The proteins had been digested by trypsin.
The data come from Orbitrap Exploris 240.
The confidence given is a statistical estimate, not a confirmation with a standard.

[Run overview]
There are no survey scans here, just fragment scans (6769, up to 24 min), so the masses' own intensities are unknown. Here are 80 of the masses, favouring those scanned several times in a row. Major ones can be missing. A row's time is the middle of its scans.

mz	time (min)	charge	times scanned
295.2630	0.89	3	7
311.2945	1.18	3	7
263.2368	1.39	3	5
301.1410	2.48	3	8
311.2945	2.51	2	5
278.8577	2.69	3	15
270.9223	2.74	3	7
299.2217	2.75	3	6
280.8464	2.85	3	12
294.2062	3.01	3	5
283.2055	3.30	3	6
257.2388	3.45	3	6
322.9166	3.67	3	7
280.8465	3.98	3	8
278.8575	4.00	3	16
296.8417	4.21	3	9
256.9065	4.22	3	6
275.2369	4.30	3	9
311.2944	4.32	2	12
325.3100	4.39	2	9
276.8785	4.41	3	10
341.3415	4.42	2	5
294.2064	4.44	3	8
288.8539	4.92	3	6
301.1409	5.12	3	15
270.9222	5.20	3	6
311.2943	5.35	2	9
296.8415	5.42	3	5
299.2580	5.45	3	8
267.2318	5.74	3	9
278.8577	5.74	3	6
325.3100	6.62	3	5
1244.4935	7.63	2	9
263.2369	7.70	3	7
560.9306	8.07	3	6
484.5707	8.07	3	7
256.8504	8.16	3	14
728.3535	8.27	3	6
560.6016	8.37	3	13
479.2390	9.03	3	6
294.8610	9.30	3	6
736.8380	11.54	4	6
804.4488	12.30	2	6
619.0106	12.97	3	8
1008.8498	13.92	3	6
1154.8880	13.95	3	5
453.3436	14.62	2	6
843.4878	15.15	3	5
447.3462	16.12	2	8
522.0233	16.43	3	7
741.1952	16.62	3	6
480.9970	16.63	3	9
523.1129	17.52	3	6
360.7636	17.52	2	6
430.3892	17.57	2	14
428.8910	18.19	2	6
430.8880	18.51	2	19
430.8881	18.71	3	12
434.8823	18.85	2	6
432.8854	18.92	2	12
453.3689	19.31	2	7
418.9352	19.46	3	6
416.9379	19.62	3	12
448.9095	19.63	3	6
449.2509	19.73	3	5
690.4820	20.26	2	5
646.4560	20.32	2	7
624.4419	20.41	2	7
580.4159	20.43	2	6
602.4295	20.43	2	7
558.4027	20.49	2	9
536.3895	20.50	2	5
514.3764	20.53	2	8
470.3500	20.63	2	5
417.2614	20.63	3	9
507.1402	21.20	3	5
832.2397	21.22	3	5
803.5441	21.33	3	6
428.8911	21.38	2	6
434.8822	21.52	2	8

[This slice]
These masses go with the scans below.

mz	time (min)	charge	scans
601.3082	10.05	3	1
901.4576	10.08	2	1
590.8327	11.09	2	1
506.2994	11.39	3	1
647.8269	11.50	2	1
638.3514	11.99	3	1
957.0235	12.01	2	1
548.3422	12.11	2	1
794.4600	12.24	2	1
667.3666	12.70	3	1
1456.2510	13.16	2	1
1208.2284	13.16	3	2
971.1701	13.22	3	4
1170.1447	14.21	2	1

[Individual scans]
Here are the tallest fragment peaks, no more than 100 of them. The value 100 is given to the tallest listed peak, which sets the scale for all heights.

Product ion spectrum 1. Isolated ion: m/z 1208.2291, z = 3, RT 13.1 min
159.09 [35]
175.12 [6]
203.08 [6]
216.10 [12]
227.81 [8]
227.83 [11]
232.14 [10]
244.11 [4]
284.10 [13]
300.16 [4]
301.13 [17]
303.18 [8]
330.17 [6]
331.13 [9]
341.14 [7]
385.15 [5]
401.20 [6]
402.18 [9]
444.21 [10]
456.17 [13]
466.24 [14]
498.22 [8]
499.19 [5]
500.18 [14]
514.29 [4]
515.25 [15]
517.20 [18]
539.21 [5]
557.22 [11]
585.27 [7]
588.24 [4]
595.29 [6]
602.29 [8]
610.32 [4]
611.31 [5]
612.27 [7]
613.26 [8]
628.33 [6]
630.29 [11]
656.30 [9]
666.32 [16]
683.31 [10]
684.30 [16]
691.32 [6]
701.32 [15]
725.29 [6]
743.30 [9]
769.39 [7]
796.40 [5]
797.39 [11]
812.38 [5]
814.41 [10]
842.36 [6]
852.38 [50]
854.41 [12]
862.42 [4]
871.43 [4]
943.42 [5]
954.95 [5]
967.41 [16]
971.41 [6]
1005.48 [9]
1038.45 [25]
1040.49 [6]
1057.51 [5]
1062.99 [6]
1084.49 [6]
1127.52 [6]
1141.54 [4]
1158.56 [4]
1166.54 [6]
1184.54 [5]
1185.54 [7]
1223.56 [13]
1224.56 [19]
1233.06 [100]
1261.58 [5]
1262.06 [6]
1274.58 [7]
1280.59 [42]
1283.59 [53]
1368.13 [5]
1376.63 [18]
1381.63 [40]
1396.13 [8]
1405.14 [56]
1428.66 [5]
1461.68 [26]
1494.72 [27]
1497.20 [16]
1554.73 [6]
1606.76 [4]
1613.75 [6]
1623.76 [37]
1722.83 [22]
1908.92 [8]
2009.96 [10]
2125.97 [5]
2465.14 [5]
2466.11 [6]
Top candidate: WNTDLALGWTPNEDTWVELTGGKADGEAEYAGR (prob. 99%)
Explained peaks: 159.09 is Imm-W | 175.12 is y1 | 216.10 is NT internal | 232.14 is y2 | 244.11 is GW internal | 284.10 is b2-NH3 | 300.16 is DLA internal | 301.13 is b2 | 303.18 is y3 | 330.17 is TDL internal | 331.13 is NTD internal | 341.14 is PNE internal | 385.15 is b3-NH3 | 401.20 is TDLA internal | 402.18 is b3 | 444.21 is NTDL internal | 456.17 is PNED internal | 466.24 is y4 | 499.19 is b4-H2O | 500.18 is b4-NH3 | 517.20 is b4 | 557.22 is PNEDT internal | 595.29 is y5 | 602.29 is a5 | 612.27 is b5-H2O | 613.26 is b5-NH3 | 630.29 is b5 | 666.32 is y6 | 683.31 is b6-H2O | 684.30 is b6-NH3 | 691.32 is y14 2+ | 701.32 is b6 | 743.30 is PNEDTW internal | 796.40 is b7-H2O | 797.39 is b7-NH3 | 812.38 is y16 2+ | 814.41 is b7 | 852.38 is y8 | 854.41 is b8-NH3 | 871.43 is b8 | 954.95 is y18 2+ | 967.41 is y9 | 1005.48 is y19 2+ | 1038.45 is y10 | 1040.49 is b9-NH3 | 1057.51 is b9 | 1062.99 is y20 2+ | 1127.52 is y21 2+ | 1141.54 is b10-NH3 | 1158.56 is b10 | 1166.54 is y11 | 1184.54 is y22 2+ | 1223.56 is y12 | 1224.56 is y23-NH3 2+ | 1233.06 is y23 2+ | 1274.58 is y24-H2O 2+ | 1280.59 is y13 | 1283.59 is y24 2+ | 1376.63 is y25 2+ | 1381.63 is y14 | 1396.13 is y26-H2O 2+ | 1405.14 is y26 2+ | 1461.68 is y27 2+ | 1494.72 is y15 | 1497.20 is y28 2+ | 1623.76 is y16 | 1722.83 is y17 | 1908.92 is y18 | 2009.96 is y19 | 2465.14 is y23

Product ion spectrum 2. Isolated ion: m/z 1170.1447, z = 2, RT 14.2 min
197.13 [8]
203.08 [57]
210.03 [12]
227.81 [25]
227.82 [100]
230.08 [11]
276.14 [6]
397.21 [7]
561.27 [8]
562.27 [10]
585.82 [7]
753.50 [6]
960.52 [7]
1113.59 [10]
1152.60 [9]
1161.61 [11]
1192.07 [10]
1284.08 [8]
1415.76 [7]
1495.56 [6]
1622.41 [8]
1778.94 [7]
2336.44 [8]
Top candidate: no reliable match

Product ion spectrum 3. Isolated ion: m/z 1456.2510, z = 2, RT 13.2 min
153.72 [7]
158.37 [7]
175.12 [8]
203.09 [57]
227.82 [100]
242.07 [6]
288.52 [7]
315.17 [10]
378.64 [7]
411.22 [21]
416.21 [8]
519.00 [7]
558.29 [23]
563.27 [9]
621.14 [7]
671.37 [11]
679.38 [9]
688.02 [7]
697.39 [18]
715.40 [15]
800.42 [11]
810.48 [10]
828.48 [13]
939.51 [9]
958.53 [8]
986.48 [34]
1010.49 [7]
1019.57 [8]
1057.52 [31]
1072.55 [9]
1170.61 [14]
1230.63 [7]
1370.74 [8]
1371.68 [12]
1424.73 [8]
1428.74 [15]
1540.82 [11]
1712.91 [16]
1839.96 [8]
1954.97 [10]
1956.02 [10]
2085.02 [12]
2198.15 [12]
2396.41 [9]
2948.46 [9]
Top candidate: DKATVTVIEDQGNLGSLLAGEEIFYTK (prob. 99%)
Explained peaks: 315.17 is b3 | 411.22 is y3 | 416.21 is b4 | 558.29 is y4 | 671.37 is y5 | 697.39 is b7-H2O | 715.40 is b7 | 800.42 is y6 | 810.48 is b8-H2O | 828.48 is b8 | 939.51 is b9-H2O | 986.48 is y8 | 1057.52 is y9 | 1072.55 is b10 | 1170.61 is y10 | 1370.74 is y12 | 1371.68 is b13 | 1540.82 is y14 | 1839.96 is y17 | 1954.97 is y18

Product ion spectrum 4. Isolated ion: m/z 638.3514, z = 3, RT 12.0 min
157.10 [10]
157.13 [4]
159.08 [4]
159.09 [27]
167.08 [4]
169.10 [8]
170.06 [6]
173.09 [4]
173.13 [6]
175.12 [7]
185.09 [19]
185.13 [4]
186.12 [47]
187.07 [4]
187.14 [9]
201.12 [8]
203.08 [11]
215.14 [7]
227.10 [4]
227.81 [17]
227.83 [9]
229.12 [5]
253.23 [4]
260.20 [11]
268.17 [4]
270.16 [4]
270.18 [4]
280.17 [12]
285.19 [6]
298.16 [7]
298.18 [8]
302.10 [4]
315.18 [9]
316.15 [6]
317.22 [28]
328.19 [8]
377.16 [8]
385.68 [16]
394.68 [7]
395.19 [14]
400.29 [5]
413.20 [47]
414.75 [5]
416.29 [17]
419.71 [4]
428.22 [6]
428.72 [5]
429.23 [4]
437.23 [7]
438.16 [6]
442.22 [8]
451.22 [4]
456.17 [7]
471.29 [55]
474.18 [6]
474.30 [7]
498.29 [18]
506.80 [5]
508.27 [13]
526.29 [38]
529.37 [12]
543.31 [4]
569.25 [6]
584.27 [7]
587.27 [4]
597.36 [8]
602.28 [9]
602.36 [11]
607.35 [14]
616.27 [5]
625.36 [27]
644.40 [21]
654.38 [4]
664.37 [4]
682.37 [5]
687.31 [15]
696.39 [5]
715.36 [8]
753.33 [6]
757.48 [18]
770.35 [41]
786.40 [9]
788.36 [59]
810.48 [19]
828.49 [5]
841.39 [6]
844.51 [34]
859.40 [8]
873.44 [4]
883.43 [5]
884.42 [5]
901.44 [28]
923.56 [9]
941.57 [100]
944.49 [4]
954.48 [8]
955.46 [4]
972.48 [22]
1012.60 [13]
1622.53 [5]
Top candidate: WKEGDATLAPSIDLVGKI (prob. 99%)
Explained peaks: 157.10 is VG internal | 157.13 is LA-CO internal | 159.08 is EG-CO internal | 159.09 is Imm-W | 167.08 is PS-H2O internal | 169.10 is AP internal | 173.09 is AT internal | 173.13 is SI-CO internal | 185.09 is PS internal | 185.13 is LA internal | 186.12 is GK internal | 187.07 is EG internal | 187.14 is TL-CO internal | 201.12 is SI internal | 215.14 is TL internal | 229.12 is ID internal | 260.20 is y2 | 270.18 is LVG internal | 280.17 is PSI-H2O internal | 285.19 is VGK internal | 298.16 is b2-NH3 | 298.18 is PSI internal | 302.10 is EGD internal | 315.18 is b2 | 316.15 is SID internal | 317.22 is y3 | 328.19 is DLV internal | 385.68 is b7-H2O 2+ | 394.68 is b7 2+ | 413.20 is PSID internal | 416.29 is y4 | 429.23 is SIDL internal | 442.22 is b8-H2O 2+ | 451.22 is b8 2+ | 471.29 is y9 2+ | 498.29 is y10-NH3 2+ | 506.80 is y10 2+ | 526.29 is PSIDL internal | 529.37 is y5 | 616.27 is b5 | 625.36 is PSIDLV internal | 644.40 is y6 | 687.31 is b6 | 757.48 is y7 | 770.35 is b7-H2O | 788.36 is b7 | 844.51 is y8 | 873.44 is a8 | 883.43 is b8-H2O | 884.42 is b8-NH3 | 901.44 is b8 | 923.56 is y9-H2O | 941.57 is y9 | 944.49 is a9 | 954.48 is b9-H2O | 955.46 is b9-NH3 | 972.48 is b9 | 1012.60 is y10

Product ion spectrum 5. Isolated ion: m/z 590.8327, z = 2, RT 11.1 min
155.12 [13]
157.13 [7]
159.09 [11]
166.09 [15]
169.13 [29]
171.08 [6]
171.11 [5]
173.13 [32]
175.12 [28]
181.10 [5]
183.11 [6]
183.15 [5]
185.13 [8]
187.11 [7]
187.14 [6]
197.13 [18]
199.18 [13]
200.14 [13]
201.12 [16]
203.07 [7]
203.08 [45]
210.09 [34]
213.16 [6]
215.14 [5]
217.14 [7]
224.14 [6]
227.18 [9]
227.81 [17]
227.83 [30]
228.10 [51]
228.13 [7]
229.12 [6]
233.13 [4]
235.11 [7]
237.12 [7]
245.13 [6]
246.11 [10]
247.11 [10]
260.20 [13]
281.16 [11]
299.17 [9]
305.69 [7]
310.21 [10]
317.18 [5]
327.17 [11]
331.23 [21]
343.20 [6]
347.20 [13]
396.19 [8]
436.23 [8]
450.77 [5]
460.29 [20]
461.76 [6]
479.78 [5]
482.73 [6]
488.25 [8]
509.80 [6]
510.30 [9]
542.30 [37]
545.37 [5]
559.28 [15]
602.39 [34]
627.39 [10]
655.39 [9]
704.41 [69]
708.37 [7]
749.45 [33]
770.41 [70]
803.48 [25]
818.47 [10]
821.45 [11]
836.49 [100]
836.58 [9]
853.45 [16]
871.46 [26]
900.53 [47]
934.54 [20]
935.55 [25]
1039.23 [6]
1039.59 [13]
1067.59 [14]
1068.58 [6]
Top candidate: GSTVSFGTIALK (prob. 99%)
Explained peaks: 228.10 is b3-H2O | 246.11 is b3 | 260.20 is y2 | 327.17 is b4-H2O | 331.23 is y3 | 343.20 is GTIA internal | 509.80 is y10-H2O 2+ | 545.37 is y5 | 602.39 is y6 | 749.45 is y7 | 818.47 is y8-H2O | 836.49 is y8 | 935.55 is y9

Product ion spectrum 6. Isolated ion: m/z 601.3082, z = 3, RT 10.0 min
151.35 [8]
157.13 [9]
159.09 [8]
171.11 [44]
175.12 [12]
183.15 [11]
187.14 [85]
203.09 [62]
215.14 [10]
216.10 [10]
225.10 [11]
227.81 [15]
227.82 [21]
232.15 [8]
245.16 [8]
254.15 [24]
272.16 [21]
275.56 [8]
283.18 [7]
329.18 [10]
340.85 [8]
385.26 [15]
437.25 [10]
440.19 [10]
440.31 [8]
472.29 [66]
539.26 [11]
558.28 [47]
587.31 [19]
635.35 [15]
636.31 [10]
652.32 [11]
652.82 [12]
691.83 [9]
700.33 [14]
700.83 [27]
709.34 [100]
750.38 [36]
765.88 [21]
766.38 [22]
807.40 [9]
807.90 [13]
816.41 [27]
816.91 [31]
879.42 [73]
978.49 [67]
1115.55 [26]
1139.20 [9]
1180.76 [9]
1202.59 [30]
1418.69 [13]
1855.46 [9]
Top candidate: GITINTSHVEYDSPIR (prob. 99%)
Explained peaks: 171.11 is b2 | 175.12 is y1 | 187.14 is IT-CO internal | 215.14 is IT internal | 216.10 is NT internal | 225.10 is SH internal | 254.15 is b3-H2O | 272.16 is b3 | 329.18 is TIN internal | 385.26 is y3 | 440.19 is NTSH internal | 472.29 is y4 | 558.28 is y9 2+ | 587.31 is y5 | 652.32 is y11 2+ | 652.82 is y11 2+ iso1 | 700.33 is b13-H2O 2+ | 700.83 is b13-NH3 2+ | 709.34 is b13 2+ | 750.38 is y6 | 765.88 is y13 2+ | 766.38 is y13 2+ iso1 | 807.40 is b8-NH3 | 807.90 is y14-NH3 2+ | 816.41 is y14 2+ | 816.91 is y14 2+ iso1 | 879.42 is y7 | 978.49 is y8 | 1115.55 is y9 | 1202.59 is y10

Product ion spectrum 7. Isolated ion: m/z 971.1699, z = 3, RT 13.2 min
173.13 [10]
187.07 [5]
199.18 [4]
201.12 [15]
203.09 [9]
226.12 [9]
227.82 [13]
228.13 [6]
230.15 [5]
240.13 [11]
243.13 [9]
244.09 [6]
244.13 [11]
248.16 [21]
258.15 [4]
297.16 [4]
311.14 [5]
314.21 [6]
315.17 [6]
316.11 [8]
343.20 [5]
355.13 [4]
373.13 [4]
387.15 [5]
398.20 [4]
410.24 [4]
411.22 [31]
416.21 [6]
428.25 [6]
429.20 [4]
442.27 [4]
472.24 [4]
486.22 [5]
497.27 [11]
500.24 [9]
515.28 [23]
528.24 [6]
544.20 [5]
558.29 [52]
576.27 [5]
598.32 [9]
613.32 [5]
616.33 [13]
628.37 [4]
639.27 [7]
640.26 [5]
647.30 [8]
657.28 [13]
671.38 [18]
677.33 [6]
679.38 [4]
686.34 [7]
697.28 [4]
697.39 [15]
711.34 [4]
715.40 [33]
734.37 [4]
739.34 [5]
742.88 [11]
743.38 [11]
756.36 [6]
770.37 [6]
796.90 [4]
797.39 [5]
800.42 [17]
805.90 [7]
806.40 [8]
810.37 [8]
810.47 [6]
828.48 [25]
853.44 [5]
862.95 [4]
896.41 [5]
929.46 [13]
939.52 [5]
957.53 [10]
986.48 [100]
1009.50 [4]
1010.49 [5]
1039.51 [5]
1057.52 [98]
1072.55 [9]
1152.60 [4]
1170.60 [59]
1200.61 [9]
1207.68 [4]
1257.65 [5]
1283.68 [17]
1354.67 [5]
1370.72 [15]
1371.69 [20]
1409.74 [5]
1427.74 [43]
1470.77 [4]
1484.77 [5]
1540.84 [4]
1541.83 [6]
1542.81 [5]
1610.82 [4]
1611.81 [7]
The same neutral mass as scan 3, at another charge and at about the same time. The peaks in common include that scan's y4, y5, y6, y8, y9, y10, y12 and y14.
Top candidate: DKATVTVIEDQGNLGSLLAGEEIFYTK (prob. 99%)
Explained peaks: 173.13 is TV-CO internal | 187.07 is GE internal | 201.12 is TV internal | 226.12 is b2-H2O | 228.13 is NL internal | 230.15 is y2-H2O | 243.13 is IE internal | 244.09 is DQ internal | 244.13 is b2 | 248.16 is y2 | 258.15 is b5 2+ | 297.16 is b3-H2O | 311.14 is FY internal | 314.21 is TVI internal | 315.17 is b3 | 316.11 is GEE internal | 355.13 is EDQ-H2O internal | 373.13 is EDQ internal | 387.15 is AGEE internal | 398.20 is b4-H2O | 411.22 is y3 | 416.21 is b4 | 429.20 is GEEI internal | 486.22 is IEDQ internal | 497.27 is b5-H2O | 515.28 is b5 | 558.29 is y4 | 598.32 is b6-H2O | 616.33 is b6 | 671.38 is y5 | 677.33 is b13-H2O 2+ | 686.34 is b13 2+ | 697.39 is b7-H2O | 715.40 is b7 | 734.37 is b14-NH3 2+ | 742.88 is b14 2+ | 743.38 is b14 2+ iso1 | 800.42 is y6 | 805.90 is b16-H2O 2+ | 806.40 is b16-NH3 2+ | 810.47 is b8-H2O | 828.48 is b8 | 862.95 is b17-NH3 2+ | 929.46 is y7 | 939.52 is b9-H2O | 957.53 is b9 | 986.48 is y8 | 1039.51 is y9-H2O | 1057.52 is y9 | 1072.55 is b10 | 1152.60 is y10-H2O | 1170.60 is y10 | 1200.61 is b11 | 1257.65 is b12 | 1283.68 is y11 | 1370.72 is y12 | 1371.69 is b13 | 1409.74 is y13-H2O | 1427.74 is y13 | 1484.77 is b14 | 1540.84 is y14 | 1541.83 is y14 iso1 | 1610.82 is b16-H2O | 1611.81 is b16-H2O iso1

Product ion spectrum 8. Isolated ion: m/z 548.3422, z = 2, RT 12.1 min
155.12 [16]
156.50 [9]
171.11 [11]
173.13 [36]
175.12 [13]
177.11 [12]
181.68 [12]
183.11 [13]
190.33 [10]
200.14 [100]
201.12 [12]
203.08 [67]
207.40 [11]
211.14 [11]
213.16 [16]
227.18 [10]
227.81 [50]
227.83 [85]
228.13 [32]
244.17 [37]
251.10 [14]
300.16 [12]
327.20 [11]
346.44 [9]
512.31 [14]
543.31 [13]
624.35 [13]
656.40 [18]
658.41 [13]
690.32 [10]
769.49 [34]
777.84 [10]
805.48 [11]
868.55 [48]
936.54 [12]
Top candidate: NIVLLADLPK (prob. 99%)
Explained peaks: 200.14 is a2 | 228.13 is b2 | 244.17 is y2 | 300.16 is LAD internal | 327.20 is b3 | 543.31 is y5 | 656.40 is y6 | 769.49 is y7 | 868.55 is y8

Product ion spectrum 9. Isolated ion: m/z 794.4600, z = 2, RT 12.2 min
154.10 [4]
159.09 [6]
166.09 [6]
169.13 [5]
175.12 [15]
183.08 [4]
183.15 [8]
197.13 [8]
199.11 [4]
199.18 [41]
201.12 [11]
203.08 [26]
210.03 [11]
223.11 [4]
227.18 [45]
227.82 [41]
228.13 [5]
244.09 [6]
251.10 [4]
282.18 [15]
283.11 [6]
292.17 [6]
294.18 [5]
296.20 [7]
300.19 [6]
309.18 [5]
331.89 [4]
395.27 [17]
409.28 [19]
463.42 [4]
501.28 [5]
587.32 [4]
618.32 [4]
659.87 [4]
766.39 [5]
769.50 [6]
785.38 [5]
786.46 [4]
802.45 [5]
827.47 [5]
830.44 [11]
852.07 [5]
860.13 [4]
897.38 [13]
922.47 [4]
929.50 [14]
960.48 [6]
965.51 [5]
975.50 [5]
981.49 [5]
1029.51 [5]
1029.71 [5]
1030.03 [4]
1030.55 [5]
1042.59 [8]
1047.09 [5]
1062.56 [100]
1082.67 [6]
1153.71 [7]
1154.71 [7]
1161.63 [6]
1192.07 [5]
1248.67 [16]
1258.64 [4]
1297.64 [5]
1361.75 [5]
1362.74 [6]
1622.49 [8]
Top candidate: IIISVPYGLTQVER (prob. 99%)
Explained peaks: 175.12 is y1 | 199.18 is a2 | 227.18 is b2 | 282.18 is ISV-H2O internal | 300.19 is ISV internal | 409.28 is b4-H2O | 802.45 is y7 | 965.51 is y8 | 1062.56 is y9 | 1161.63 is y10 | 1248.67 is y11 | 1361.75 is y12

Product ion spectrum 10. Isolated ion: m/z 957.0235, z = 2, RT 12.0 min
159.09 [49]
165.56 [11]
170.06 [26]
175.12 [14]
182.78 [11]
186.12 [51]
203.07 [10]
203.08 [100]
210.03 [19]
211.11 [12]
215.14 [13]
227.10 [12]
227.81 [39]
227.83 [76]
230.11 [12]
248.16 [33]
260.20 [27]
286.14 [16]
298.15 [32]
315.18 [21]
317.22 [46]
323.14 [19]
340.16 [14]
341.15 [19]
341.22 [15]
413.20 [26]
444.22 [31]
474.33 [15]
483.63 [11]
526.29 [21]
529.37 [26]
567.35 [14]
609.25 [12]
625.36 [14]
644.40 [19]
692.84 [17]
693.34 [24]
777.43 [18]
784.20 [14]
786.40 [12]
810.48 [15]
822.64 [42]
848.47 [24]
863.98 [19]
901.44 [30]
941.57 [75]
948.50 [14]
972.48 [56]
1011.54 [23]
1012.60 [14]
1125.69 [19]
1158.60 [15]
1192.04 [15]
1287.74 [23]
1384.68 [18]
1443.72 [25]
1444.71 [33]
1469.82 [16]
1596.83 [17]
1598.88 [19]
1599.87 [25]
Same neutral mass as scan 4, at another charge and at about the same time. Recurring here: scan 4's b8, b9, y2, y3, y5, y6, y9 and y10.
Top candidate: WKEGDATLAPSIDLVGKI (prob. 99%)
Explained peaks: 159.09 is Imm-W | 260.20 is y2 | 298.15 is b2-NH3 | 315.18 is b2 | 317.22 is y3 | 413.20 is PSID internal | 444.22 is b3 | 526.29 is PSIDL internal | 529.37 is y5 | 625.36 is PSIDLV internal | 644.40 is y6 | 692.84 is b13 2+ | 693.34 is b13 2+ iso1 | 863.98 is y17 2+ | 901.44 is b8 | 941.57 is y9 | 972.48 is b9 | 1012.60 is y10 | 1125.69 is y11 | 1384.68 is b13 | 1469.82 is y15 | 1596.83 is b15 | 1598.88 is y16

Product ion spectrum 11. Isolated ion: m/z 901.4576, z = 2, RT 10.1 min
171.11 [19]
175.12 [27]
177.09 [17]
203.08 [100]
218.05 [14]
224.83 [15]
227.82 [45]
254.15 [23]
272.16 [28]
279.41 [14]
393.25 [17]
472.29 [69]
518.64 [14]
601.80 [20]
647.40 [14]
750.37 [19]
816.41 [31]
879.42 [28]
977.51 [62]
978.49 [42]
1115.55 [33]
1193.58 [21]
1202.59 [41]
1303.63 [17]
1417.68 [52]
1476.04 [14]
Same neutral mass as scan 6, at another charge and at about the same time. The peaks in common include scan 6's y1, y4, y6, y7, y8, y9, y10 and y14 2+.
Top candidate: GITINTSHVEYDSPIR (prob. 99%)
Explained peaks: 171.11 is b2 | 175.12 is y1 | 254.15 is b3-H2O | 272.16 is b3 | 472.29 is y4 | 601.80 is y10 2+ | 750.37 is y6 | 816.41 is y14 2+ | 879.42 is y7 | 978.49 is y8 | 1115.55 is y9 | 1202.59 is y10 | 1303.63 is y11 | 1417.68 is b13

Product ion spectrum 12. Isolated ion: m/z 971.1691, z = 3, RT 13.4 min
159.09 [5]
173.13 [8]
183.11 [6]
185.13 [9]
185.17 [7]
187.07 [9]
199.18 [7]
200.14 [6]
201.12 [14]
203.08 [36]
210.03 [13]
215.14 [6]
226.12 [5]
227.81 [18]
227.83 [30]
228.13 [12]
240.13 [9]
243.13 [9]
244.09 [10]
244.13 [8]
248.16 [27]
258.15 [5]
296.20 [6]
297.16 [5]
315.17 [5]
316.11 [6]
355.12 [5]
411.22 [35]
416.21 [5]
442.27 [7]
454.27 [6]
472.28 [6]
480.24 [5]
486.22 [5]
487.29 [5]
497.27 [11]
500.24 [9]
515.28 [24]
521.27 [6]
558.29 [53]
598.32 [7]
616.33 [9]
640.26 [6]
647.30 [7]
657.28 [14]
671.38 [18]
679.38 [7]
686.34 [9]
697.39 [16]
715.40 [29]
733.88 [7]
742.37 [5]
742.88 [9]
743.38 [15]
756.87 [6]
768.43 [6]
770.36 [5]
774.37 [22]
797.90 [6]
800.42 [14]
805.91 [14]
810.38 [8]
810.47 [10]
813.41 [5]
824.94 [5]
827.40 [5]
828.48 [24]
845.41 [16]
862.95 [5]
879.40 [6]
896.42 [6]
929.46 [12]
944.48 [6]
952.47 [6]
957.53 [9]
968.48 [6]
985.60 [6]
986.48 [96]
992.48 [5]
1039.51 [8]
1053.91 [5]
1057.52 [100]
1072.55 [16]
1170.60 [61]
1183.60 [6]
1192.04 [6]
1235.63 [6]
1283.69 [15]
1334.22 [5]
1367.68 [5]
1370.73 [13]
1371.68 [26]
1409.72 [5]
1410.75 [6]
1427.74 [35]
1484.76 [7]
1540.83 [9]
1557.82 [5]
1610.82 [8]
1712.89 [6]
Same neutral mass as scan 3, at another charge and at about the same time. Shared peaks include that scan's y4, y5, y6, y8, y9, y10, y12 and y14.
Top candidate: DKATVTVIEDQGNLGSLLAGEEIFYTK (prob. 99%)
Explained peaks: 173.13 is TV-CO internal | 183.11 is TV-H2O internal | 185.13 is LA internal | 187.07 is GE internal | 200.14 is KA internal | 201.12 is TV internal | 215.14 is IE-CO internal | 226.12 is b2-H2O | 228.13 is NL internal | 243.13 is IE internal | 244.09 is DQ internal | 244.13 is b2 | 248.16 is y2 | 258.15 is b5 2+ | 297.16 is b3-H2O | 315.17 is b3 | 316.11 is GEE internal | 411.22 is y3 | 416.21 is b4 | 486.22 is IEDQ internal | 487.29 is a5 | 497.27 is b5-H2O | 515.28 is b5 | 558.29 is y4 | 598.32 is b6-H2O | 616.33 is b6 | 671.38 is y5 | 686.34 is b13 2+ | 697.39 is b7-H2O | 715.40 is b7 | 733.88 is b14-H2O 2+ | 742.88 is b14 2+ | 743.38 is b14 2+ iso1 | 800.42 is y6 | 805.91 is b16-H2O 2+ | 810.47 is b8-H2O | 828.48 is b8 | 862.95 is b17-NH3 2+ | 929.46 is y7 | 957.53 is b9 | 968.48 is y8-H2O | 986.48 is y8 | 1039.51 is y9-H2O | 1057.52 is y9 | 1072.55 is b10 | 1170.60 is y10 | 1283.69 is y11 | 1370.73 is y12 | 1371.68 is b13 | 1409.72 is y13-H2O | 1427.74 is y13 | 1484.76 is b14 | 1540.83 is y14 | 1610.82 is b16-H2O

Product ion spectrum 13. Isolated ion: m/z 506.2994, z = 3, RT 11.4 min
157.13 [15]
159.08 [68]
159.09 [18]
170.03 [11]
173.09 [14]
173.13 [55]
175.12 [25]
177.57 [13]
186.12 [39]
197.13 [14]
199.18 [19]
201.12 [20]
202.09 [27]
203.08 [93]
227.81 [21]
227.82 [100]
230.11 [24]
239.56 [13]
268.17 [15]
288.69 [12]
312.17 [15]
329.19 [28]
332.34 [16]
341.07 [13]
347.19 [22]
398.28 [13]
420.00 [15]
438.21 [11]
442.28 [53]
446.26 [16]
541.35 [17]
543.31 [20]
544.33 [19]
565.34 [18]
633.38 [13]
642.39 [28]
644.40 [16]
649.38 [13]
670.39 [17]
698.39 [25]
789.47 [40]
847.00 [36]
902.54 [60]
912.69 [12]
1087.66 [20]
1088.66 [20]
Top candidate: SAATVGKLFTVLGPR (prob. 99%)
Explained peaks: 159.08 is b2 | 175.12 is y1 | 230.11 is b3 | 268.17 is LGP internal | 312.17 is y3-NH3 | 329.19 is y3 | 398.28 is VGKL internal | 442.28 is y4 | 541.35 is y5 | 544.33 is y10 2+ | 642.39 is y6 | 644.40 is y12 2+ | 789.47 is y7 | 902.54 is y8 | 1087.66 is y10 | 1088.66 is y10 iso1

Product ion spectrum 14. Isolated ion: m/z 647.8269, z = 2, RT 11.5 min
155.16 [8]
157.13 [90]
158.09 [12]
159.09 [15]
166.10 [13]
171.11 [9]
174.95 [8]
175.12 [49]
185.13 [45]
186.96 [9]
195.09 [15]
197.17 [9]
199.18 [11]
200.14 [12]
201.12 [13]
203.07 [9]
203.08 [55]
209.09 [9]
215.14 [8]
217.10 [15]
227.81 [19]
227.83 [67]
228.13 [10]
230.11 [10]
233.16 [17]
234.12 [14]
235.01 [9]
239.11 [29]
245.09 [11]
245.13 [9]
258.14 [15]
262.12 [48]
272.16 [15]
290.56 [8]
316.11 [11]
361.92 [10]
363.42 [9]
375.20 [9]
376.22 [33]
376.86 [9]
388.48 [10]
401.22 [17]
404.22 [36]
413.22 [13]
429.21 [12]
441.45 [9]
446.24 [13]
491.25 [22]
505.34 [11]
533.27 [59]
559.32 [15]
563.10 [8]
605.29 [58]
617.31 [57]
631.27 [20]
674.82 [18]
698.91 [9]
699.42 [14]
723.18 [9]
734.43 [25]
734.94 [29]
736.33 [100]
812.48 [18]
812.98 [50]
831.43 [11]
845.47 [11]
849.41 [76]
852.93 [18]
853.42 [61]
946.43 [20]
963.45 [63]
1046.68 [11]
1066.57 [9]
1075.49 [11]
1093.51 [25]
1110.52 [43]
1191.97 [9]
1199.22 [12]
Top candidate: ALFNLMNDTQK (prob. 99%)
Explained peaks: 157.13 is a2 | 185.13 is b2 | 258.14 is y2-NH3 | 375.20 is LFN internal | 376.22 is y3 | 429.21 is b4-NH3 | 446.24 is b4 | 491.25 is y4 | 559.32 is b5 | 605.29 is y5 | 736.33 is y6 | 849.41 is y7 | 946.43 is y8-NH3 | 963.45 is y8 | 1093.51 is y9-NH3 | 1110.52 is y9

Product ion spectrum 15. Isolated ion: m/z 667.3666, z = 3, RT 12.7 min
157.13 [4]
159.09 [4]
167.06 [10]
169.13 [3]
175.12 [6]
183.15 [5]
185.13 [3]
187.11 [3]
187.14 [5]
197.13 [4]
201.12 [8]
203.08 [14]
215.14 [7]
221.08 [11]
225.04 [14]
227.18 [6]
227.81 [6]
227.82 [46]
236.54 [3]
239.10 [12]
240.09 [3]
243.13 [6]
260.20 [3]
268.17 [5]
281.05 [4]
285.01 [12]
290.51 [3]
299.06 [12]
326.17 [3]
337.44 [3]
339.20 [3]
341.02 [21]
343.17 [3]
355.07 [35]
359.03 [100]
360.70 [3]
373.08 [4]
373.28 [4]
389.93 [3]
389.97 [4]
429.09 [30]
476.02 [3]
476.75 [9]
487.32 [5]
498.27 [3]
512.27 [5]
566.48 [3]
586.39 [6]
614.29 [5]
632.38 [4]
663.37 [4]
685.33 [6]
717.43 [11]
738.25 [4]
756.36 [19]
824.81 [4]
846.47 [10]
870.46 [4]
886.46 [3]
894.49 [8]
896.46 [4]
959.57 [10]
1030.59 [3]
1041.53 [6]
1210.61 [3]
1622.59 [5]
Top candidate: AGNKGGEAALTAIEMVNLLK (prob. 99%)
Explained peaks: 187.14 is y3 2+ | 260.20 is y2 | 343.17 is b8 2+ | 373.28 is y3 | 476.75 is b11-H2O 2+ | 487.32 is y4 | 512.27 is b12-H2O 2+ | 586.39 is y5 | 614.29 is b7 | 685.33 is b8 | 717.43 is y6 | 756.36 is b9 | 846.47 is y7 | 959.57 is y8 | 1030.59 is y9 | 1041.53 is b12

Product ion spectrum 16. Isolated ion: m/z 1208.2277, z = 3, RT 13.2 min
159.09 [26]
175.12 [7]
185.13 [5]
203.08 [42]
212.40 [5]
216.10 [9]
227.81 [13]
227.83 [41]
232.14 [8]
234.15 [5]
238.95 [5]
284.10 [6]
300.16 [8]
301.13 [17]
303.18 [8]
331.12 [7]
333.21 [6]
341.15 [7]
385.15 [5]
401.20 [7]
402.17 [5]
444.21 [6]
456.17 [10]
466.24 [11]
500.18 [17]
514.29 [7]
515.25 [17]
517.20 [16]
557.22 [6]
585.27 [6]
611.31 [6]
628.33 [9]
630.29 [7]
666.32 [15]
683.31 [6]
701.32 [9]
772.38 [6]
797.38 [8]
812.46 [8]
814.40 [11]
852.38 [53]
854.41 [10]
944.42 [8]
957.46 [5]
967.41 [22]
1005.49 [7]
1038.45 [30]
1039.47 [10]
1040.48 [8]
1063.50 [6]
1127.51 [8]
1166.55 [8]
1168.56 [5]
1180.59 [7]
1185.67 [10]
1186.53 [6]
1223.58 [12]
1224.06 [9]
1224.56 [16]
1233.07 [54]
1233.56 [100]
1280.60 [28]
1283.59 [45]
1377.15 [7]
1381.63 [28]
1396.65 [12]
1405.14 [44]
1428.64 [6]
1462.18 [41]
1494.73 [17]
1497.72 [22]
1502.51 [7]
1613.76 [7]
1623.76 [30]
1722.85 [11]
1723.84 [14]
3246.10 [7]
Same precursor as scan 1 and at about the same time. Recurring here: that scan's y15, y16, y17, y19 2+, y21 2+, y23 2+, y24 2+ and y26 2+.
Top candidate: WNTDLALGWTPNEDTWVELTGGKADGEAEYAGR (prob. 99%)
Explained peaks: 159.09 is Imm-W | 175.12 is y1 | 185.13 is LA internal | 216.10 is NT internal | 232.14 is y2 | 284.10 is b2-NH3 | 300.16 is DLA internal | 301.13 is b2 | 303.18 is y3 | 331.12 is NTD internal | 341.15 is PNE internal | 385.15 is b3-NH3 | 401.20 is TDLA internal | 402.17 is b3 | 444.21 is NTDL internal | 456.17 is PNED internal | 466.24 is y4 | 500.18 is b4-NH3 | 517.20 is b4 | 557.22 is PNEDT internal | 630.29 is b5 | 666.32 is y6 | 683.31 is b6-H2O | 701.32 is b6 | 797.38 is b7-NH3 | 814.40 is b7 | 852.38 is y8 | 854.41 is b8-NH3 | 967.41 is y9 | 1005.49 is y19 2+ | 1038.45 is y10 | 1040.48 is b9-NH3 | 1127.51 is y21 2+ | 1166.55 is y11 | 1223.58 is y12 | 1224.06 is y23-H2O 2+ | 1224.56 is y23-NH3 2+ | 1233.07 is y23 2+ | 1233.56 is y23 2+ iso1 | 1280.60 is y13 | 1283.59 is y24 2+ | 1377.15 is b25-H2O 2+ | 1381.63 is y14 | 1405.14 is y26 2+ | 1494.73 is y15 | 1623.76 is y16 | 1722.85 is y17

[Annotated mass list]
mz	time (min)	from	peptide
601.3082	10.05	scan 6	GITINTSHVEYDSPIR
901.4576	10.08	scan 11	GITINTSHVEYDSPIR
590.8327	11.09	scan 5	GSTVSFGTIALK
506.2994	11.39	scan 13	SAATVGKLFTVLGPR
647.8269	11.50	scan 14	ALFNLMNDTQK
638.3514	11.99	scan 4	WKEGDATLAPSIDLVGKI
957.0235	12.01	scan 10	WKEGDATLAPSIDLVGKI
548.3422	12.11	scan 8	NIVLLADLPK
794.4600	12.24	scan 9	IIISVPYGLTQVER
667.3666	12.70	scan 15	AGNKGGEAALTAIEMVNLLK
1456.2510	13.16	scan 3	DKATVTVIEDQGNLGSLLAGEEIFYTK
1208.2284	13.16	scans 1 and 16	WNTDLALGWTPNEDTWVELTGGKADGEAEYAGR
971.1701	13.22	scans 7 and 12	DKATVTVIEDQGNLGSLLAGEEIFYTK
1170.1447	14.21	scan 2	unlabelled